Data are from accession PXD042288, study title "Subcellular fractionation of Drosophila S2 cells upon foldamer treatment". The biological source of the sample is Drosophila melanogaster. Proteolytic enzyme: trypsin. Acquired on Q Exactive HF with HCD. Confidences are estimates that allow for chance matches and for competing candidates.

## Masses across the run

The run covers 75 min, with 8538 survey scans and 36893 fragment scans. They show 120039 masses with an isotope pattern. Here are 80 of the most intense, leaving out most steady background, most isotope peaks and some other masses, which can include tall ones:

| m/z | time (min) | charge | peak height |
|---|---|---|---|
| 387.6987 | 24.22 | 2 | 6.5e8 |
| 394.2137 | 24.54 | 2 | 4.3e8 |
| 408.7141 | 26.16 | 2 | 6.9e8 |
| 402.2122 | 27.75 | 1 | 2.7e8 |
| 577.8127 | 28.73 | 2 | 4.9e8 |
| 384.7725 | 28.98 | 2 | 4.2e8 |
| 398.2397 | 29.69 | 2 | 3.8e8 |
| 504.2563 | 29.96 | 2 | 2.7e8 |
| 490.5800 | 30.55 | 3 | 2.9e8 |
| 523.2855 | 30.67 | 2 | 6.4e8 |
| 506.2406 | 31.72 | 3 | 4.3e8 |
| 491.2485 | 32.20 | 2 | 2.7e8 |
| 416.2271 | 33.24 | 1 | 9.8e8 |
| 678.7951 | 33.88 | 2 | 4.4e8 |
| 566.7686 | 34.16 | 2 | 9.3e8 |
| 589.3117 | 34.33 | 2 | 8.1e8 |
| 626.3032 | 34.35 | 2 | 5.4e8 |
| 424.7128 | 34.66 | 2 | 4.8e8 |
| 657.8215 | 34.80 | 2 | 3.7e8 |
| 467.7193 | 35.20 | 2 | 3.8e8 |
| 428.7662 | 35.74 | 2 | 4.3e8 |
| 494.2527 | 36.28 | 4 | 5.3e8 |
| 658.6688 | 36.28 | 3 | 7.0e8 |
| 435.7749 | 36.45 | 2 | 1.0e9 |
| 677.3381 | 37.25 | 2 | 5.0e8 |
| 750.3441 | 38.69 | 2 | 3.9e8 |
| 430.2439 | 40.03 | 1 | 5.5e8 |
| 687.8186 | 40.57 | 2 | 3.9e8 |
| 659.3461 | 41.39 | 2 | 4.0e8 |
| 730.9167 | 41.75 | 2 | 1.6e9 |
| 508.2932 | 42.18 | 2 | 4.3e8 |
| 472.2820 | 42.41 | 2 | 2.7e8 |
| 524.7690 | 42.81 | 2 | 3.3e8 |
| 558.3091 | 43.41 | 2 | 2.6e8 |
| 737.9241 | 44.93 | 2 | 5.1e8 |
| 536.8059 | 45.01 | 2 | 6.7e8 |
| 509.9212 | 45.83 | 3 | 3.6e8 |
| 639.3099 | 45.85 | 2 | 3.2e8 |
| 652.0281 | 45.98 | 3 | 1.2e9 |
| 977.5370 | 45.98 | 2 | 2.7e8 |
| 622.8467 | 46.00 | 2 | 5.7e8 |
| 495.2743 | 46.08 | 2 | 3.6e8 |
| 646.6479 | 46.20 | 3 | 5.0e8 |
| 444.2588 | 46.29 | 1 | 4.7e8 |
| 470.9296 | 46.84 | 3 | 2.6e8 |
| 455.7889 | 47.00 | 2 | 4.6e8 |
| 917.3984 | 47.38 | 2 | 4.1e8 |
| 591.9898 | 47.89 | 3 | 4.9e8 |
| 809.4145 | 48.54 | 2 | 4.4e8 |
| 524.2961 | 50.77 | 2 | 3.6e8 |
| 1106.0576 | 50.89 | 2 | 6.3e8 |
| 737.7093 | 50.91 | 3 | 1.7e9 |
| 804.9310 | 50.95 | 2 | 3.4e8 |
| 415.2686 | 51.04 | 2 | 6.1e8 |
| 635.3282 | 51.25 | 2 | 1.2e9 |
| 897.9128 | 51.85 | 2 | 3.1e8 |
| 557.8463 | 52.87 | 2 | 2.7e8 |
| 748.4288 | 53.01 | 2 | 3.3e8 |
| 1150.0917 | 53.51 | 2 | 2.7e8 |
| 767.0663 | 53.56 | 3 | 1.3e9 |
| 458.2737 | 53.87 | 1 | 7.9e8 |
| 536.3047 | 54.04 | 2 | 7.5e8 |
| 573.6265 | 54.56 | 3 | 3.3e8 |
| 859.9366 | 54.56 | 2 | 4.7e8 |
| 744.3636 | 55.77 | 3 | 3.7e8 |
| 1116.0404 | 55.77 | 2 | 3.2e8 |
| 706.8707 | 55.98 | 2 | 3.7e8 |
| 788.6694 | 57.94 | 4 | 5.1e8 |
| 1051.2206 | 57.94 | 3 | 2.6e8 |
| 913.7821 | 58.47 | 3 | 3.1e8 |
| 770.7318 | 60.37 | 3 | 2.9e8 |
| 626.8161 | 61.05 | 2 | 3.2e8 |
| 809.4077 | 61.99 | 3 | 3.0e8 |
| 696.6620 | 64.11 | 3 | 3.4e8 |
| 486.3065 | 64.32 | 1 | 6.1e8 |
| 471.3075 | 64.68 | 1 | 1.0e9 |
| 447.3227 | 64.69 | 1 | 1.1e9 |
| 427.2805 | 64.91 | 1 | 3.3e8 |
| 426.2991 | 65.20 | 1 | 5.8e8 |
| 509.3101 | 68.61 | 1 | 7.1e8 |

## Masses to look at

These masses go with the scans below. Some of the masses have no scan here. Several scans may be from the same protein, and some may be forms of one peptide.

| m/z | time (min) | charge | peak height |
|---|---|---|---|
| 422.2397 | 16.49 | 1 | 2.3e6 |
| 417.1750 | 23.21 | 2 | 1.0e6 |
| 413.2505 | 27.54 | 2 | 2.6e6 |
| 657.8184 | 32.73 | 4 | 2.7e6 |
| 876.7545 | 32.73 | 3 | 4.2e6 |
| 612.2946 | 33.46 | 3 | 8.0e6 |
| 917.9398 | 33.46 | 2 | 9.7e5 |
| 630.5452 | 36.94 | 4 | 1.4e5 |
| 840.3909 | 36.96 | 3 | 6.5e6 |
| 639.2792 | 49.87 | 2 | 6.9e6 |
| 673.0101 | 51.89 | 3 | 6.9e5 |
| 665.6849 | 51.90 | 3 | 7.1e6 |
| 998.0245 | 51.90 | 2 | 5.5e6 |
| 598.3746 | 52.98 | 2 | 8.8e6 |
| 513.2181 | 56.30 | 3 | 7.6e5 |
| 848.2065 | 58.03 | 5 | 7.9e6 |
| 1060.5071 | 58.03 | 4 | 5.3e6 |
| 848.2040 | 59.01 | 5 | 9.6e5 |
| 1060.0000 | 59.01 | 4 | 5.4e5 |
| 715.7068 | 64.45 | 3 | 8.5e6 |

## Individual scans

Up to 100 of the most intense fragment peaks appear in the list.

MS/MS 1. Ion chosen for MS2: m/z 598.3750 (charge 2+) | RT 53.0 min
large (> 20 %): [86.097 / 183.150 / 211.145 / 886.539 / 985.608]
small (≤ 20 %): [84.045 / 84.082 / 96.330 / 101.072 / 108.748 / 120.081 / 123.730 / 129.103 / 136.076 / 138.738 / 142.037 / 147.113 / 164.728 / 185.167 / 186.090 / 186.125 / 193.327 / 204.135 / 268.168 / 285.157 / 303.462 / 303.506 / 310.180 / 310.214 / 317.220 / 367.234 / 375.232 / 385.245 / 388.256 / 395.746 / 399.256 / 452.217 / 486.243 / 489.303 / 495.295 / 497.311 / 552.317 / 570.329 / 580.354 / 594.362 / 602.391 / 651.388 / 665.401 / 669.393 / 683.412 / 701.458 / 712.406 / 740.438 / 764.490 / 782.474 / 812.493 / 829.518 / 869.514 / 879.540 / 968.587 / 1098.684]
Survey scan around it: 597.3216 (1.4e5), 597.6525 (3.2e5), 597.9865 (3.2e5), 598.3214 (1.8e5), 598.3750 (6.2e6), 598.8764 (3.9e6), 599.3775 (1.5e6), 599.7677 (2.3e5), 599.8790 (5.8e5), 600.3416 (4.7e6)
Assignments: 147.113 -> y1 +K; 204.135 -> y2 +G; 317.220 -> y3 +L; 388.256 -> y4 +A; 489.303 -> y5 +T; 602.391 -> y6 +I; 701.458 -> y7 +V; 829.518 -> y8 +Q; 886.539 -> y9 +G; 985.608 -> y10 +V; 1098.684 -> y11 +I; 211.145 -> b2 +PI; 310.214 -> b3 +V; 367.234 -> b4 +G; 495.295 -> b5 +Q; 594.362 -> b6 +V; 879.540 -> b9 +ITA; 129.103 -> y1-18; 186.125 -> y2-18; 812.493 -> y8-17; 869.514 -> y9-17; 968.587 -> y10-17; 183.150 -> a2; 186.090 -> internal GQ; 285.157 -> internal VGQ; 385.245 -> internal VITA; 84.045 -> Imm-Q-17; 84.082 -> Imm-K-17; 86.097 -> Imm-L/I; 101.072 -> Imm-Q
ID: PIVGQVITALGK [99%]
Protein: Paxillin (Pax, Q9BPQ9)

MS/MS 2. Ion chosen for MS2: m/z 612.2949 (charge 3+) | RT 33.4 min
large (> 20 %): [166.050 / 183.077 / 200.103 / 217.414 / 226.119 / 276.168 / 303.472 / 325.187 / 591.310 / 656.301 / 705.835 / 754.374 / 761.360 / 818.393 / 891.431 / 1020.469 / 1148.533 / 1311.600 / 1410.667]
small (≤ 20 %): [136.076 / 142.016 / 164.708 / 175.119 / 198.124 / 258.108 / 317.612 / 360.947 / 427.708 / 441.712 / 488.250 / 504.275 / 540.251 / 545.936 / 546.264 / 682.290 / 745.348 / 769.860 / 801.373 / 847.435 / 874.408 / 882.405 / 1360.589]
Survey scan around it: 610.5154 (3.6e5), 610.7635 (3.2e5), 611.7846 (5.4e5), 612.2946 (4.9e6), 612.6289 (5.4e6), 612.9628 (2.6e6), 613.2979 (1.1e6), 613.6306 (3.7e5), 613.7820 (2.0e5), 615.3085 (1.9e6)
Assignments: 175.119 -> y1 +R; 276.168 -> y2 +T; 504.275 -> y4 +VE; 591.310 -> y5 +S; 754.374 -> y6 +Y; 891.431 -> y7 +H; 1020.469 -> y8 +E; 1148.533 -> y9 +Q; 1311.600 -> y10 +Y; 656.301 -> y10^2; 1410.667 -> y11 +V; 705.835 -> y11^2; 769.860 -> y12^2 +Q; 818.393 -> y13^2 +P; 200.103 -> b2 +AQ; 874.408 -> y7-17; 761.360 -> y12-17^2; 183.077 -> b2-17; 198.124 -> internal QP-28; 226.119 -> internal QP; 258.108 -> internal QE; 325.187 -> internal PQV; 488.250 -> internal PQVY; 745.348 -> internal PQVYQE; 136.076 -> Imm-Y
ID: AQPQVYQEHYSVETR [99%]
Protein: Paxillin (Pax, Q9BPQ9)

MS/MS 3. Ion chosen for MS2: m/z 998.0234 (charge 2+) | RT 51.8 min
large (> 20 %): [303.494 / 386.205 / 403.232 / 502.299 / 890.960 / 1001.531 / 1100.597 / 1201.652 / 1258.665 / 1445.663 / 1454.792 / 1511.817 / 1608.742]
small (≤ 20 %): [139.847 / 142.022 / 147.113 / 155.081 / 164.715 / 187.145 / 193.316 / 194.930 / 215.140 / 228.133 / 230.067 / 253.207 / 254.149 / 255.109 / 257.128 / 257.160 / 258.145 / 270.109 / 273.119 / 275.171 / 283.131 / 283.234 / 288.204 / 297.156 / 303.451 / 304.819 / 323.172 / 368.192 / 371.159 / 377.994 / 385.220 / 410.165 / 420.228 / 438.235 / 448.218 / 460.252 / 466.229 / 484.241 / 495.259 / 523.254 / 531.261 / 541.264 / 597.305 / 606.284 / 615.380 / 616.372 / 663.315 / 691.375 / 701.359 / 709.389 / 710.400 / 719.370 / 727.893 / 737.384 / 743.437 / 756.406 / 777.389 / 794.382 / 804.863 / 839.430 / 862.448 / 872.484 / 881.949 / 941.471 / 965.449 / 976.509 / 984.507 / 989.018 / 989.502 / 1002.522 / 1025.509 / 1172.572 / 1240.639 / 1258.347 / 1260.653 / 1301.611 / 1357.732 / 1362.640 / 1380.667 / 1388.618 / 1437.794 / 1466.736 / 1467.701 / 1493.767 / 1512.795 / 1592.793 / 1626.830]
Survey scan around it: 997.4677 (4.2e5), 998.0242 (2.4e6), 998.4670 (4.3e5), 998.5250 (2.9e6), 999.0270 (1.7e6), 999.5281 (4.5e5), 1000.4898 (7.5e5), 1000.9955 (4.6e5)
Assignments: 147.113 -> y1 +K; 275.171 -> y2 +Q; 403.232 -> y3 +Q; 502.299 -> y4 +V; 615.380 -> y5 +I; 743.437 -> y6 +Q; 872.484 -> y7 +E; 1001.531 -> y8 +E; 1100.597 -> y9 +V; 1201.652 -> y10 +T; 1258.665 -> y11 +G; 1357.732 -> y12 +V; 1454.792 -> y13 +P; 727.893 -> y13^2; 1511.817 -> y14 +G; 756.406 -> y14^2; 1626.830 -> y15 +D; 862.448 -> y16^2 +P; 890.960 -> y17^2 +G; 941.471 -> y18^2 +T; 215.140 -> b2 +LT; 484.241 -> b5 +GPD; 541.264 -> b6 +G; 737.384 -> b8 +PV; 1380.667 -> b14; 1493.767 -> b15 +I; 257.160 -> y2-18; 258.145 -> y2-17; 385.220 -> y3-18; 386.205 -> y3-17; 984.507 -> y8-17; 1240.639 -> y11-18; 881.949 -> y17-18^2; 254.149 -> b3-18; 466.229 -> b5-18; 523.254 -> b6-18; 719.370 -> b8-18; 976.509 -> b11-18; 1362.640 -> b14-18; 187.145 -> a2; 709.389 -> a8; 989.018 -> parent-18^2; 989.502 -> parent-17^2; 155.081 -> internal GP; 228.133 -> internal VQ; 270.109 -> internal GPD; 371.159 -> internal TGPD
ID: LTGPDGPVGTVEEQIVQQK [99%]
Protein: Paxillin (Pax, Q9BPQ9)

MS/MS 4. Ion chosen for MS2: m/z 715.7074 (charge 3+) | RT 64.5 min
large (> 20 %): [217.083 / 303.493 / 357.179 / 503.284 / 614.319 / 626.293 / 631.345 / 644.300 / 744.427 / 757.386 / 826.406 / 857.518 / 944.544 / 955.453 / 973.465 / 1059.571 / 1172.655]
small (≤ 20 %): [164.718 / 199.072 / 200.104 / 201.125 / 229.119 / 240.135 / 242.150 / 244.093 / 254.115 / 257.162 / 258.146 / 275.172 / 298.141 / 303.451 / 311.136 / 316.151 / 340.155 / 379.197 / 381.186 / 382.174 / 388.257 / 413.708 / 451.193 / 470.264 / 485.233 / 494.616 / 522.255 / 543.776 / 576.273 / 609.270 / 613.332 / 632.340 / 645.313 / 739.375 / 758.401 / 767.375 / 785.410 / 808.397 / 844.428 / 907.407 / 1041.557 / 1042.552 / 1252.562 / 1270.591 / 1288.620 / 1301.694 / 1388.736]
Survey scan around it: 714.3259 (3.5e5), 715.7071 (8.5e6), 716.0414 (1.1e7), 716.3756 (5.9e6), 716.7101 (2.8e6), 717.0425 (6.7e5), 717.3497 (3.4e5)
Assignments: 275.172 -> y2 +QK; 388.257 -> y3 +L; 503.284 -> y4 +D; 631.345 -> y5 +Q; 744.427 -> y6 +L; 857.518 -> y7 +L; 944.544 -> y8 +S; 1059.571 -> y9 +D; 1172.655 -> y10 +L; 1301.694 -> y11 +E; 1388.736 -> y12 +S; 200.104 -> b2 +QA; 644.300 -> b8; 757.386 -> b9 +L; 973.465 -> b11 +SE; 257.162 -> y2-18; 258.146 -> y2-17; 613.332 -> y5-18; 614.319 -> y5-17; 1041.557 -> y9-18; 1042.552 -> y9-17; 254.115 -> b3-17; 311.136 -> b4-17; 381.186 -> b5-18; 382.174 -> b5-17; 626.293 -> b8-18; 739.375 -> b9-18; 826.406 -> b10-18; 955.453 -> b11-18; 1270.591 -> b14-18; 199.072 -> internal SE-18; 201.125 -> internal LS; 217.083 -> internal SE; 229.119 -> internal LD; 242.150 -> internal LQ; 244.093 -> internal QD; 298.141 -> internal LDS-18; 316.151 -> internal LDS; 357.179 -> internal LQD; 470.264 -> internal LLQD
ID: QAAGASTGLSELDSLLQDLQK [99%]
Protein: Paxillin (Pax, Q9BPQ9)

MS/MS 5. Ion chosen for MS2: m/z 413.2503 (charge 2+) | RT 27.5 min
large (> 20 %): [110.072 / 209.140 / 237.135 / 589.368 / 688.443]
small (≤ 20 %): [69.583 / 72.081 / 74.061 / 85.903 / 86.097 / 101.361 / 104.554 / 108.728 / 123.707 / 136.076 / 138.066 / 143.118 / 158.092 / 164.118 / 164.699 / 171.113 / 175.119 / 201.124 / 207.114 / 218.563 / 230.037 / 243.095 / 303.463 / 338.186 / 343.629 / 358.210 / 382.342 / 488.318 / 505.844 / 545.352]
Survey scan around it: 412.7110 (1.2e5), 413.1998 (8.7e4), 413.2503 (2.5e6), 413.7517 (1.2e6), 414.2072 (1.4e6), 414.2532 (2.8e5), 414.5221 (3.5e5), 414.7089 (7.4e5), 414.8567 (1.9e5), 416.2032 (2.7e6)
Assignments: 175.119 -> y1 +R; 488.318 -> y4 +ITV; 589.368 -> y5 +T; 688.443 -> y6 +V; 237.135 -> b2 +HV; 338.186 -> b3 +T; 158.092 -> y1-17; 358.210 -> y3-17; 209.140 -> a2; 201.124 -> internal VT; 72.081 -> Imm-V; 74.061 -> Imm-T; 86.097 -> Imm-L/I; 110.072 -> Imm-H
ID: HVTITVR [98%]
Protein: Paxillin (Pax, Q9BPQ9)

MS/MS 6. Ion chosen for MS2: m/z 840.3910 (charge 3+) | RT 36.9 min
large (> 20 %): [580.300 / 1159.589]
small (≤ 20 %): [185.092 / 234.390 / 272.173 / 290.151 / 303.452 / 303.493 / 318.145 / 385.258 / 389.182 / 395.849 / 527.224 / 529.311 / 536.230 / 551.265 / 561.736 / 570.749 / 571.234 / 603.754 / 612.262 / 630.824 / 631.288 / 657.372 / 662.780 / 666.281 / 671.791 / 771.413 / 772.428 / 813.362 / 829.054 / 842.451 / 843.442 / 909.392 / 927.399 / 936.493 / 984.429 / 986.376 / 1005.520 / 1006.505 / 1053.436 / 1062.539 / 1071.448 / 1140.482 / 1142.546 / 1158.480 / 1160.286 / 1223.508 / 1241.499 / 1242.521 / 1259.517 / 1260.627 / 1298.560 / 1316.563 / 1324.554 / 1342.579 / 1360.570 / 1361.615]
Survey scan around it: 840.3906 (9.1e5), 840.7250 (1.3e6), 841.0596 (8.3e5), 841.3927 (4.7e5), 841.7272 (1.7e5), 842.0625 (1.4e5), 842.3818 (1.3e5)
Assignments: 272.173 -> y2 +PR; 385.258 -> y3 +L; 529.311 -> y5 +GS; 657.372 -> y6 +Q; 771.413 -> y7 +N; 842.451 -> y8 +A; 1005.520 -> y9 +Y; 1062.539 -> y10 +G; 1159.589 -> y11 +P; 580.300 -> y11^2; 1260.627 -> y12 +T; 630.824 -> y12^2; 185.092 -> b2 +SP; 551.265 -> b6; 666.281 -> b7 +D; 813.362 -> b8 +F; 927.399 -> b9 +N; 984.429 -> b10 +G; 1071.448 -> b11 +S; 536.230 -> b11^2; 1158.480 -> b12 +S; 1259.517 -> b13 +T; 1360.570 -> b14 +T; 1142.546 -> y11-17; 909.392 -> b9-18; 1053.436 -> b11-18; 527.224 -> b11-18^2; 1140.482 -> b12-18; 570.749 -> b12-18^2; 571.234 -> b12-17^2; 1242.521 -> b13-17; 1342.579 -> b14-18; 671.791 -> b14-18^2; 318.145 -> internal PGY; 389.182 -> internal PGYA; 631.288 -> internal PGYANQ
ID: SPTAGHDFNGSSTTPGYANQGSLPR [99%]
Protein: Paxillin (Pax, Q9BPQ9)

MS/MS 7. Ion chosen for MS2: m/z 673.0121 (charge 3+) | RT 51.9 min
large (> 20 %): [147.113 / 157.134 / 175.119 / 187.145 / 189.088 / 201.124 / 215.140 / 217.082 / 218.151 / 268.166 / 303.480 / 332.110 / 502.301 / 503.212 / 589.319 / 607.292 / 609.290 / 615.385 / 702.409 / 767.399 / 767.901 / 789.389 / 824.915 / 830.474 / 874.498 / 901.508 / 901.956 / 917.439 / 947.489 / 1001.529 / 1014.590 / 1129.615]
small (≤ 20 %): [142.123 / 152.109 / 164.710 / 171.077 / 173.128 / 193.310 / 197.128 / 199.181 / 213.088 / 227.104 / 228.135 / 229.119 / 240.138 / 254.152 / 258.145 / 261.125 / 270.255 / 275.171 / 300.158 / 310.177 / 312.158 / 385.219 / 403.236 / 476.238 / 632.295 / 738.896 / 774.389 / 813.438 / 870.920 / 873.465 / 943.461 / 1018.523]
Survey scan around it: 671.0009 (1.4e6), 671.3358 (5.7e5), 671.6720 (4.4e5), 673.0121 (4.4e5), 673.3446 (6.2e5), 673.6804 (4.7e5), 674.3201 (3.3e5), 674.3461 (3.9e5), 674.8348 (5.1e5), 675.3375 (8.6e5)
Assignments: no ion series assigned
ID: no reliable match

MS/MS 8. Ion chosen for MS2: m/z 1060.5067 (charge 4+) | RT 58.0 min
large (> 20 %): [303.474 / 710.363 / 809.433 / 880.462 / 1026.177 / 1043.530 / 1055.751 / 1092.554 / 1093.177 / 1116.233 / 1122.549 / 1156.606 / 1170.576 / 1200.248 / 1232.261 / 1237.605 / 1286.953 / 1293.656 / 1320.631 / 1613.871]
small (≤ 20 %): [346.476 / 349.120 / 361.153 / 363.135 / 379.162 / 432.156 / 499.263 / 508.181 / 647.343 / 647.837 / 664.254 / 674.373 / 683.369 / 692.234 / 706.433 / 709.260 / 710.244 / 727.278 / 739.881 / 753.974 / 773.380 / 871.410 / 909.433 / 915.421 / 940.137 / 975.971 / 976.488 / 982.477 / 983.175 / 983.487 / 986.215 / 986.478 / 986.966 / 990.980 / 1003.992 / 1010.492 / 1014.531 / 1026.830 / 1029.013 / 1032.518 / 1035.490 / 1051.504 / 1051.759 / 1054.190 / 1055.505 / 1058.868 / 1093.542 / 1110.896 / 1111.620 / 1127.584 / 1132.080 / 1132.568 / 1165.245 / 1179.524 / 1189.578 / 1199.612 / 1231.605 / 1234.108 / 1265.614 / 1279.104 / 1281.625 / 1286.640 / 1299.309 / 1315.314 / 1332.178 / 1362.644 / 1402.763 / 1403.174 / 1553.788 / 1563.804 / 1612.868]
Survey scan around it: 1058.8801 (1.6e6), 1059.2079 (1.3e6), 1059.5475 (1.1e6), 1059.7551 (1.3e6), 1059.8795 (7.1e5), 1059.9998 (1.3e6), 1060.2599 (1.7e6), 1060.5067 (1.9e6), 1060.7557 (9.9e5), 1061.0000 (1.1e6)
Assignments: 499.263 -> y5; 710.363 -> y7 +PN; 809.433 -> y8 +V; 880.462 -> y9 +A; 1043.530 -> y10 +Y; 1156.606 -> y11 +I; 1293.656 -> y12 +H; 647.343 -> y12^2; 739.881 -> y14^2 +NA; 975.971 -> y18^2; 1032.518 -> y19^2 +L; 1132.568 -> y21^2 +SL; 940.137 -> y26^3; 983.175 -> y27^3 +E; 1026.177 -> y28^3 +E; 1286.953 -> y35^3; 1320.631 -> y36^3 +T; 379.162 -> b3 +YNT; 727.278 -> b6 +M[Oxidation]NS; 909.433 -> y17-18^2; 361.153 -> b3-18; 508.181 -> b4-18; 709.260 -> b6-18; 710.244 -> b6-17; 1055.505 -> parent-18^4; 1055.751 -> parent-17^4; 349.120 -> internal M[Oxidation]NS; 363.135 -> internal NTM[Oxidation]
ID: YNTM[Oxidation]NSYATVEERPSVDSLLN[Deamidated]ELDNAHIYAVPNGSAHK selected as M+2 [40%]; else YNTM[Oxidation]NSYATVEERPSVDSLLNELDNAHIYAVPNGSAHK selected as M+3 [40%]
The extra dalton could be deamidation or an isotope peak.
Protein: Paxillin (Pax, Q9BPQ9)

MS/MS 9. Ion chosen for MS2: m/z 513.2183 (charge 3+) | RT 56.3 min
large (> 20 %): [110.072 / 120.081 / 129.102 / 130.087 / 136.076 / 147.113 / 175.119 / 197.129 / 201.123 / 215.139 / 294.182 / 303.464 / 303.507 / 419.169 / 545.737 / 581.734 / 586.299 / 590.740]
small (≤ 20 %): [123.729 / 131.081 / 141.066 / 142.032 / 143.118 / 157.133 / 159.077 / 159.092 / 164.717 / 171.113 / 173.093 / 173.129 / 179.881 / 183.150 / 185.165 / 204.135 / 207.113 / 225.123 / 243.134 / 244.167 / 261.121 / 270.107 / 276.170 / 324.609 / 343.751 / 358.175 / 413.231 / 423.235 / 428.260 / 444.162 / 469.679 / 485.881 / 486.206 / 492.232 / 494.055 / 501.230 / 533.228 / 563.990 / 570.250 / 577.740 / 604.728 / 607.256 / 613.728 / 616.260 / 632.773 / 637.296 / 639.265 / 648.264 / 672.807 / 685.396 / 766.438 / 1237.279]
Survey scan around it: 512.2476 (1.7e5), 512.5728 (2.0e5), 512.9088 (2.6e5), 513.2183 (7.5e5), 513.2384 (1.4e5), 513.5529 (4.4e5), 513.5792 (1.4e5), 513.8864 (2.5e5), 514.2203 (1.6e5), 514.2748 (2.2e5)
Assignments: 147.113 -> y1 +K; 294.182 -> y2 +F; 533.228 -> y9^2; 590.740 -> y10^2 +D; 648.264 -> y11^2 +D; 243.134 -> b2 +EL; 129.102 -> y1-18; 130.087 -> y1-17; 276.170 -> y2-18; 581.734 -> y10-18^2; 616.260 -> y11-64^2; 639.265 -> y11-18^2; 225.123 -> b2-18; 215.139 -> a2; 120.081 -> Imm-F
ID: ELDDLM[Oxidation]ASLSDFK and a calcium ion in place of two protons (+37.947 Da), position not fixed by the fragments [40%]
Protein: Paxillin (Pax, Q9BPQ9), if the peptide is right

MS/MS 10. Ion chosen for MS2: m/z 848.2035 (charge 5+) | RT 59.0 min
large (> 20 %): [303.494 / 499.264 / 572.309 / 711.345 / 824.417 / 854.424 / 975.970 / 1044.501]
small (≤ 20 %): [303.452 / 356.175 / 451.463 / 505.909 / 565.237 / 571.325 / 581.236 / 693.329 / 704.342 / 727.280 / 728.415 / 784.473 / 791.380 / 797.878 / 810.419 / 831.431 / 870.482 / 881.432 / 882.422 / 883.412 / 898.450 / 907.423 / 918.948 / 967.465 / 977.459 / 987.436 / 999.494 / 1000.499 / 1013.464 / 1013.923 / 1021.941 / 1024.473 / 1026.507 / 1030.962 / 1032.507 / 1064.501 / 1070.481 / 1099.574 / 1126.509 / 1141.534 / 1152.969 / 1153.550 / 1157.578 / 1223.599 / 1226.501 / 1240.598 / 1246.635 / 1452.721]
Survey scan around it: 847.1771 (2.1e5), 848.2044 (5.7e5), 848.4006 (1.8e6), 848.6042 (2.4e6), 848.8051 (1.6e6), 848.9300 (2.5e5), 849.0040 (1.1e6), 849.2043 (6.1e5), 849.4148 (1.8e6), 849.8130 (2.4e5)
Assignments: 499.264 -> y5; 711.345 -> y7 +PN[Deamidated]; 356.175 -> y7^2; 810.419 -> y8 +V; 881.432 -> y9 +A; 1044.501 -> y10 +Y; 1157.578 -> y11 +I; 797.878 -> y15^2; 854.424 -> y16^2 +L; 918.948 -> y17^2 +E; 975.970 -> y18^2 +N; 1032.507 -> y19^2 +L; 727.280 -> b6; 987.436 -> b17^2; 1030.962 -> b18^2 +S; 693.329 -> y7-18; 1026.507 -> y10-18; 967.465 -> y18-17^2; 1021.941 -> b18-18^2; 565.237 -> internal PN[Deamidated]GSAH
ID: YNTM[Oxidation]NSYATVEERPSVDSLLNELDNAHIYAVPN[Deamidated]GSAHK [85%]
Protein: Paxillin (Pax, Q9BPQ9)

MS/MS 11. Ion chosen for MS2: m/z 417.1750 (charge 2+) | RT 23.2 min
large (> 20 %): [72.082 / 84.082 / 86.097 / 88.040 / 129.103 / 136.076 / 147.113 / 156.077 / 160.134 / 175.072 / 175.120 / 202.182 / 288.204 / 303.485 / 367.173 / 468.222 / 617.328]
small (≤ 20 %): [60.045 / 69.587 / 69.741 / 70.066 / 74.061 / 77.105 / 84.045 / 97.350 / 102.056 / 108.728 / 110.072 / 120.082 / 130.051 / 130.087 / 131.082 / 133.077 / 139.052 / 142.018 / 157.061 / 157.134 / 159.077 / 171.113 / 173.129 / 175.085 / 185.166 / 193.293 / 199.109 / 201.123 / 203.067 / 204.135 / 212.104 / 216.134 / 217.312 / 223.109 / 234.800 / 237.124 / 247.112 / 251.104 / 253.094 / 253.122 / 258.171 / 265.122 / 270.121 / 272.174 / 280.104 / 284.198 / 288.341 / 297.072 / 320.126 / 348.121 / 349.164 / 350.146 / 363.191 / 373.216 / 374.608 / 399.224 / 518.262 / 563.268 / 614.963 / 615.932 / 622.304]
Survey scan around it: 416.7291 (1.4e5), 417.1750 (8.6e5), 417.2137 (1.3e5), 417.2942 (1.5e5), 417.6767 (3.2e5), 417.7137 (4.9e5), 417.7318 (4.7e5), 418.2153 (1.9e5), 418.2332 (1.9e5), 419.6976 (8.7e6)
Assignments: 156.077 -> y1 +H; 270.121 -> y2 +N; 367.173 -> y3 +P; 468.222 -> y4 +T; 203.067 -> b2 +DS; 253.094 -> y2-17; 349.164 -> y3-18; 350.146 -> y3-17; 348.121 -> b3-18; 88.040 -> a1; 175.072 -> a2; 60.045 -> Imm-S; 70.066 -> Imm-P; 74.061 -> Imm-T; 110.072 -> Imm-H; 136.076 -> Imm-Y
ID: DSYTPNH [98%]
Protein: Paxillin (Pax, Q9BPQ9)

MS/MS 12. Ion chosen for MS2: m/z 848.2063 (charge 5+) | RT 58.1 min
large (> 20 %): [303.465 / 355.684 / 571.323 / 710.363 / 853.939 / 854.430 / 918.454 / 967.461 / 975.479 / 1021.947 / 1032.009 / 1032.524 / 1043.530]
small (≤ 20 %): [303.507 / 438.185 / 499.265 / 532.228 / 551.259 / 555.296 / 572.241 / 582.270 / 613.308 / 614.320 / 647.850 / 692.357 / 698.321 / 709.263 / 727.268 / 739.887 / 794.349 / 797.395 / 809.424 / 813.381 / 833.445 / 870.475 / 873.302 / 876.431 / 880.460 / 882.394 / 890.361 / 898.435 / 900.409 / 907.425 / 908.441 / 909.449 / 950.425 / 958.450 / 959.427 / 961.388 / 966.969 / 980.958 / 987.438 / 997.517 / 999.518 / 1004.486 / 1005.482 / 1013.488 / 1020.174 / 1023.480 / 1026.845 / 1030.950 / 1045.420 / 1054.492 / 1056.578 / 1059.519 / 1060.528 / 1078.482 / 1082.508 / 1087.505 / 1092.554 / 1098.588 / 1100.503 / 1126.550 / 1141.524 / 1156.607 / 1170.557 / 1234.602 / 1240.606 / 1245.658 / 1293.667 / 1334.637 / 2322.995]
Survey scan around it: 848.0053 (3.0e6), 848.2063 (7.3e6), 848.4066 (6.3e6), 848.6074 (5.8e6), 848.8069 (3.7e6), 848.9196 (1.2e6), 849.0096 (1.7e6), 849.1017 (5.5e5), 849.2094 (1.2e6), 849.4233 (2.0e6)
Assignments: 499.265 -> y5; 613.308 -> y6 +N; 710.363 -> y7 +P; 355.684 -> y7^2; 809.424 -> y8 +V; 880.460 -> y9 +A; 1043.530 -> y10 +Y; 1156.607 -> y11 +I; 1293.667 -> y12 +H; 739.887 -> y14^2 +NA; 797.395 -> y15^2 +D; 853.939 -> y16^2 +L; 918.454 -> y17^2 +E; 975.479 -> y18^2 +N; 1032.009 -> y19^2 +L; 1092.554 -> y30^3; 727.268 -> b6; 961.388 -> b8 +YA; 987.438 -> b17^2; 1030.950 -> b18^2 +S; 1087.505 -> b19^2 +L; 692.357 -> y7-18; 909.449 -> y17-18^2; 966.969 -> y18-17^2; 709.263 -> b6-18; 873.302 -> b7-17; 1021.947 -> b18-18^2; 1078.482 -> b19-18^2
ID: YNTM[Oxidation]NSYATVEERPSVDSLLNELDNAHIYAVPNGSAHK selected as M+1 [90%]
Protein: Paxillin (Pax, Q9BPQ9)

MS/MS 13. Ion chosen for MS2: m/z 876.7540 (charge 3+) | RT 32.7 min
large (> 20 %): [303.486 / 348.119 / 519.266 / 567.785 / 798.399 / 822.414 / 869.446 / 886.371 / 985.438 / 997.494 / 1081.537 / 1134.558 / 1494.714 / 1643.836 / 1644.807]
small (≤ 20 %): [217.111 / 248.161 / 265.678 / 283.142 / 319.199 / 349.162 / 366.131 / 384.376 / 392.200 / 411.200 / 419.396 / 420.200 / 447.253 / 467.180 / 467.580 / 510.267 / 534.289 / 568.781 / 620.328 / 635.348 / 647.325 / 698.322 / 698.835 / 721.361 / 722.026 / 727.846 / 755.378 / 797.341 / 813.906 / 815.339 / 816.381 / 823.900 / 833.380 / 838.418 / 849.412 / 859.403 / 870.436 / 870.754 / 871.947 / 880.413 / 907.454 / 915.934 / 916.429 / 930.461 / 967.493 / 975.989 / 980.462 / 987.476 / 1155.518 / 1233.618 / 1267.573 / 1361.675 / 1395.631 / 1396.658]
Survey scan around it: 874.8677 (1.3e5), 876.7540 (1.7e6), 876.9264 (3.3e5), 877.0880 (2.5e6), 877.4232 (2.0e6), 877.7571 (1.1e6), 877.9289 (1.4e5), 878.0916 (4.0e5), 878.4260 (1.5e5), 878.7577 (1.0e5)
Assignments: 248.161 -> y2 +TK; 319.199 -> y3 +A; 447.253 -> y4 +Q; 534.289 -> y5 +S; 635.348 -> y6 +T; 798.399 -> y7 +Y; 869.446 -> y8 +A; 997.494 -> y9 +Q; 1134.558 -> y10 +H; 567.785 -> y10^2; 1233.618 -> y11 +V; 1361.675 -> y12 +Q; 1643.836 -> y15 +PGQ; 822.414 -> y15^2; 871.947 -> y16^2 +V; 907.454 -> y17^2 +A; 975.989 -> y18^2 +H; 1081.537 -> y20^2 +PN; 366.131 -> b3 +DSY; 467.180 -> b4 +T; 815.339 -> b7 +PNH; 886.371 -> b8 +A; 985.438 -> b9 +V; 1267.573 -> b12 +PGQ; 1395.631 -> b13 +Q; 698.322 -> b13^2; 1494.714 -> b14 +V; 816.381 -> b15^2 +H; 880.413 -> b16^2 +Q; 915.934 -> b17^2 +A; 1155.518 -> b21^2; 980.462 -> y9-17; 813.906 -> y15-17^2; 967.493 -> y18-17^2; 348.119 -> b3-18; 870.754 -> parent-18^3; 283.142 -> internal PGQ; 349.162 -> internal PNH; 411.200 -> internal PGQQ; 420.200 -> internal PNHA; 510.267 -> internal PGQQV; 519.266 -> internal PNHAV; 647.325 -> internal PGQQVH; 916.429 -> b17^2 13C
ID: DSYTPNHAVPGQQVHQAYTSQATK [99%]
Protein: Paxillin (Pax, Q9BPQ9)

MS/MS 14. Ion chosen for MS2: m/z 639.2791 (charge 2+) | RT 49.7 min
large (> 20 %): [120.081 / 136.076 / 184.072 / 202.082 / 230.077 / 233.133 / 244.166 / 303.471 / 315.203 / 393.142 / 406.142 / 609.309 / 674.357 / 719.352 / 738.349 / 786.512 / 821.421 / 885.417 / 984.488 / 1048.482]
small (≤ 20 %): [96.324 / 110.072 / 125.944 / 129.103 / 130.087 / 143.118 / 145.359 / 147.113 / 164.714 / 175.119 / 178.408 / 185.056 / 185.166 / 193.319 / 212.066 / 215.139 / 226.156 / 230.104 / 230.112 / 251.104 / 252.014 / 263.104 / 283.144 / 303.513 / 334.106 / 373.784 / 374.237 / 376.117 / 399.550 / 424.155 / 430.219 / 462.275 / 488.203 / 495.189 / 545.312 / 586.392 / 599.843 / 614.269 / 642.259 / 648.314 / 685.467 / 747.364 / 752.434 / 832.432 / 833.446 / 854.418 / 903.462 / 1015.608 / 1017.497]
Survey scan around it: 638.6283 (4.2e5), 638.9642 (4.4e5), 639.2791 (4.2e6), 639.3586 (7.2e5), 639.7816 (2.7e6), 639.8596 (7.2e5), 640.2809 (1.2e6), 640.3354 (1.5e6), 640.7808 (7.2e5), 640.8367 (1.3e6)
Assignments: 147.113 -> y1 +K; 244.166 -> y2 +P; 315.203 -> y3 +A; 462.275 -> y4 +F; 609.309 -> y5 +M[Oxidation]; 738.349 -> y6 +E; 885.417 -> y7 +F; 1048.482 -> y8 +Y; 230.077 -> b2 +ND; 393.142 -> b3 +Y; 129.103 -> y1-18; 130.087 -> y1-17; 226.156 -> y2-18; 545.312 -> y5-64; 821.421 -> y7-64; 984.488 -> y8-64; 212.066 -> b2-18; 376.117 -> b3-17; 202.082 -> a2; 406.142 -> internal FEM[Oxidation]-18; 424.155 -> internal FEM[Oxidation]; 495.189 -> internal EM[Oxidation]FA; 120.081 -> Imm-F; 136.076 -> Imm-Y
ID: NDYFEM[Oxidation]FAPK [99%]
Protein: Paxillin (Pax, Q9BPQ9)

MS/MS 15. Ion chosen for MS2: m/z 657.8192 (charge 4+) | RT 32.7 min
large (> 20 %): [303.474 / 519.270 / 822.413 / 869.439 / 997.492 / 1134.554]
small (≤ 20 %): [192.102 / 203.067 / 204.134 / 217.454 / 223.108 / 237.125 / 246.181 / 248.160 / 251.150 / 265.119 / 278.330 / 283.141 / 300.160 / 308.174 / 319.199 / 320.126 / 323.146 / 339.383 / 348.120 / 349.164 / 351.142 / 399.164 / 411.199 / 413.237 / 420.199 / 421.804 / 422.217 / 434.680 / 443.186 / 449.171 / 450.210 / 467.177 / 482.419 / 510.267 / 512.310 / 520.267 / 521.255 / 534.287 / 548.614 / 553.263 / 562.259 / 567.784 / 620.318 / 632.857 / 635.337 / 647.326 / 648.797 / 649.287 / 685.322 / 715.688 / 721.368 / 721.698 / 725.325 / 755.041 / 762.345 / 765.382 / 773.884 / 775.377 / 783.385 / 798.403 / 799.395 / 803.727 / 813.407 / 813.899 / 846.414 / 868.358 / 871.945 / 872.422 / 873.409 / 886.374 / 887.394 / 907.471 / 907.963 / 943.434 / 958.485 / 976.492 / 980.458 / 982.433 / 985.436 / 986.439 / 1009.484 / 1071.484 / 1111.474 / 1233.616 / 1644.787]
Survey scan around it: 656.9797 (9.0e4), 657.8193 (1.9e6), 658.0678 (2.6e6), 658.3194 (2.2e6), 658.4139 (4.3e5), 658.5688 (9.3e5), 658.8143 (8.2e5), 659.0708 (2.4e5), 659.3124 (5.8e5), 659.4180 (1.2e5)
The same neutral mass as scan 13, in a different charge state and at about the same time. Recurring here: scan 13's y8, y9, y10, y10^2, y11, y15^2, y16^2 and y17^2.
Assignments: 248.160 -> y2 +TK; 319.199 -> y3 +A; 534.287 -> y5 +SQ; 635.337 -> y6 +T; 798.403 -> y7 +Y; 869.439 -> y8 +A; 997.492 -> y9 +Q; 1134.554 -> y10 +H; 567.784 -> y10^2; 1233.616 -> y11 +V; 773.884 -> y14^2 +GQQ; 822.413 -> y15^2 +P; 548.614 -> y15^3; 871.945 -> y16^2 +V; 907.471 -> y17^2 +A; 721.368 -> y20^3 +PNH; 755.041 -> y21^3 +T; 203.067 -> b2 +DS; 467.177 -> b4 +YT; 886.374 -> b8; 985.436 -> b9 +V; 980.458 -> y9-17; 765.382 -> y14-17^2; 813.407 -> y15-18^2; 813.899 -> y15-17^2; 348.120 -> b3-18; 449.171 -> b4-18; 399.164 -> b7-18^2; 868.358 -> b8-18; 434.680 -> b8-18^2; 237.125 -> internal YT-28; 265.119 -> internal YT; 283.141 -> internal PGQ; 308.174 -> internal HAV; 323.146 -> internal NHA; 349.164 -> internal PNH; 411.199 -> internal PGQQ; 420.199 -> internal PNHA; 422.217 -> internal NHAV; 450.210 -> internal TPNH; 510.267 -> internal PGQQV; 519.270 -> internal PNHAV; 647.326 -> internal PGQQVH; 721.698 -> y20^3 13C
ID: DSYTPNHAVPGQQVHQAYTSQATK [99%]
Protein: Paxillin (Pax, Q9BPQ9)

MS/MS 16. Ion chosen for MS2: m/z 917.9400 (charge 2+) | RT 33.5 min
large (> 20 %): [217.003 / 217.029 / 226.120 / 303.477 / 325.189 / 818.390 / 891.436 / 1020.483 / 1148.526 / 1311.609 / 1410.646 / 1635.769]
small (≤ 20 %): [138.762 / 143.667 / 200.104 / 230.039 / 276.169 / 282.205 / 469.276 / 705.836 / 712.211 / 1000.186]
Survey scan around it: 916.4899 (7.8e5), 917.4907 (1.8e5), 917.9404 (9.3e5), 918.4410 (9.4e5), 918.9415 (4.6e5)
Same neutral mass as scan 2, at another charge and at about the same time. Shared peaks include that scan's y2, y7, y8, y9, y10, y11, y11^2 and y13^2.
Assignments: 276.169 -> y2 +TR; 891.436 -> y7; 1020.483 -> y8 +E; 1148.526 -> y9 +Q; 1311.609 -> y10 +Y; 1410.646 -> y11 +V; 705.836 -> y11^2; 1635.769 -> y13 +PQ; 818.390 -> y13^2; 200.104 -> b2 +AQ; 226.120 -> internal QP; 325.189 -> internal PQV
ID: AQPQVYQEHYSVETR [99%]
Protein: Paxillin (Pax, Q9BPQ9)

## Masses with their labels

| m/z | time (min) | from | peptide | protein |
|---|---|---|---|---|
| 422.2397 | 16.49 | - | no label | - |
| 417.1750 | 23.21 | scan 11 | DSYTPNH | Pax |
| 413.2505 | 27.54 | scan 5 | HVTITVR | Pax |
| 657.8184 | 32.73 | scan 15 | DSYTPNHAVPGQQVHQAYTSQATK | Pax |
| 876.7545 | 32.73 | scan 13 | DSYTPNHAVPGQQVHQAYTSQATK | Pax |
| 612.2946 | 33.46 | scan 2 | AQPQVYQEHYSVETR | Pax |
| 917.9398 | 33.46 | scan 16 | AQPQVYQEHYSVETR | Pax |
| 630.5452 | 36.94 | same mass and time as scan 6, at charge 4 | SPTAGHDFNGSSTTPGYANQGSLPR | Pax |
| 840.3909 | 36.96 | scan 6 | SPTAGHDFNGSSTTPGYANQGSLPR | Pax |
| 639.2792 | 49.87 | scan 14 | NDYFEM[Oxidation]FAPK | Pax |
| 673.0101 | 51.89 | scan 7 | no label | - |
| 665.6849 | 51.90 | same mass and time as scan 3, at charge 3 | LTGPDGPVGTVEEQIVQQK | Pax |
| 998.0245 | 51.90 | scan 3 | LTGPDGPVGTVEEQIVQQK | Pax |
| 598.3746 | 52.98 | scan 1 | PIVGQVITALGK | Pax |
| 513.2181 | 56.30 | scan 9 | ELDDLM[Oxidation]ASLSDFK, carrying a calcium ion in place of two protons (+37.947 Da) at an undetermined site (only a guess) | Pax, if the peptide is right |
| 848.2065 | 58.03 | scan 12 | YNTM[Oxidation]NSYATVEERPSVDSLLNELDNAHIYAVPNGSAHK selected as M+1 | Pax |
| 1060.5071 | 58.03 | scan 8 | YNTM[Oxidation]NSYATVEERPSVDSLLN[Deamidated]ELDNAHIYAVPNGSAHK selected as M+2 (uncertain) | Pax |
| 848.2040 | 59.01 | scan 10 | YNTM[Oxidation]NSYATVEERPSVDSLLNELDNAHIYAVPN[Deamidated]GSAHK | Pax |
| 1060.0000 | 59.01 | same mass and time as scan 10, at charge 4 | YNTM[Oxidation]NSYATVEERPSVDSLLNELDNAHIYAVPN[Deamidated]GSAHK | Pax |
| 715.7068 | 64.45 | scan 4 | QAAGASTGLSELDSLLQDLQK | Pax |

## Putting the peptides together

- Scans 1, 2, 3, 4, 5, 6, 8, 10, 11, 12, 13, 14, 15 and 16: 10 peptides of Paxillin (Pax, Q9BPQ9). These scans cover residues 79-139, 153-190, 197-203, 210-252, 354-365 and 456-465 of its 581 residues. Scan 9 may belong here too.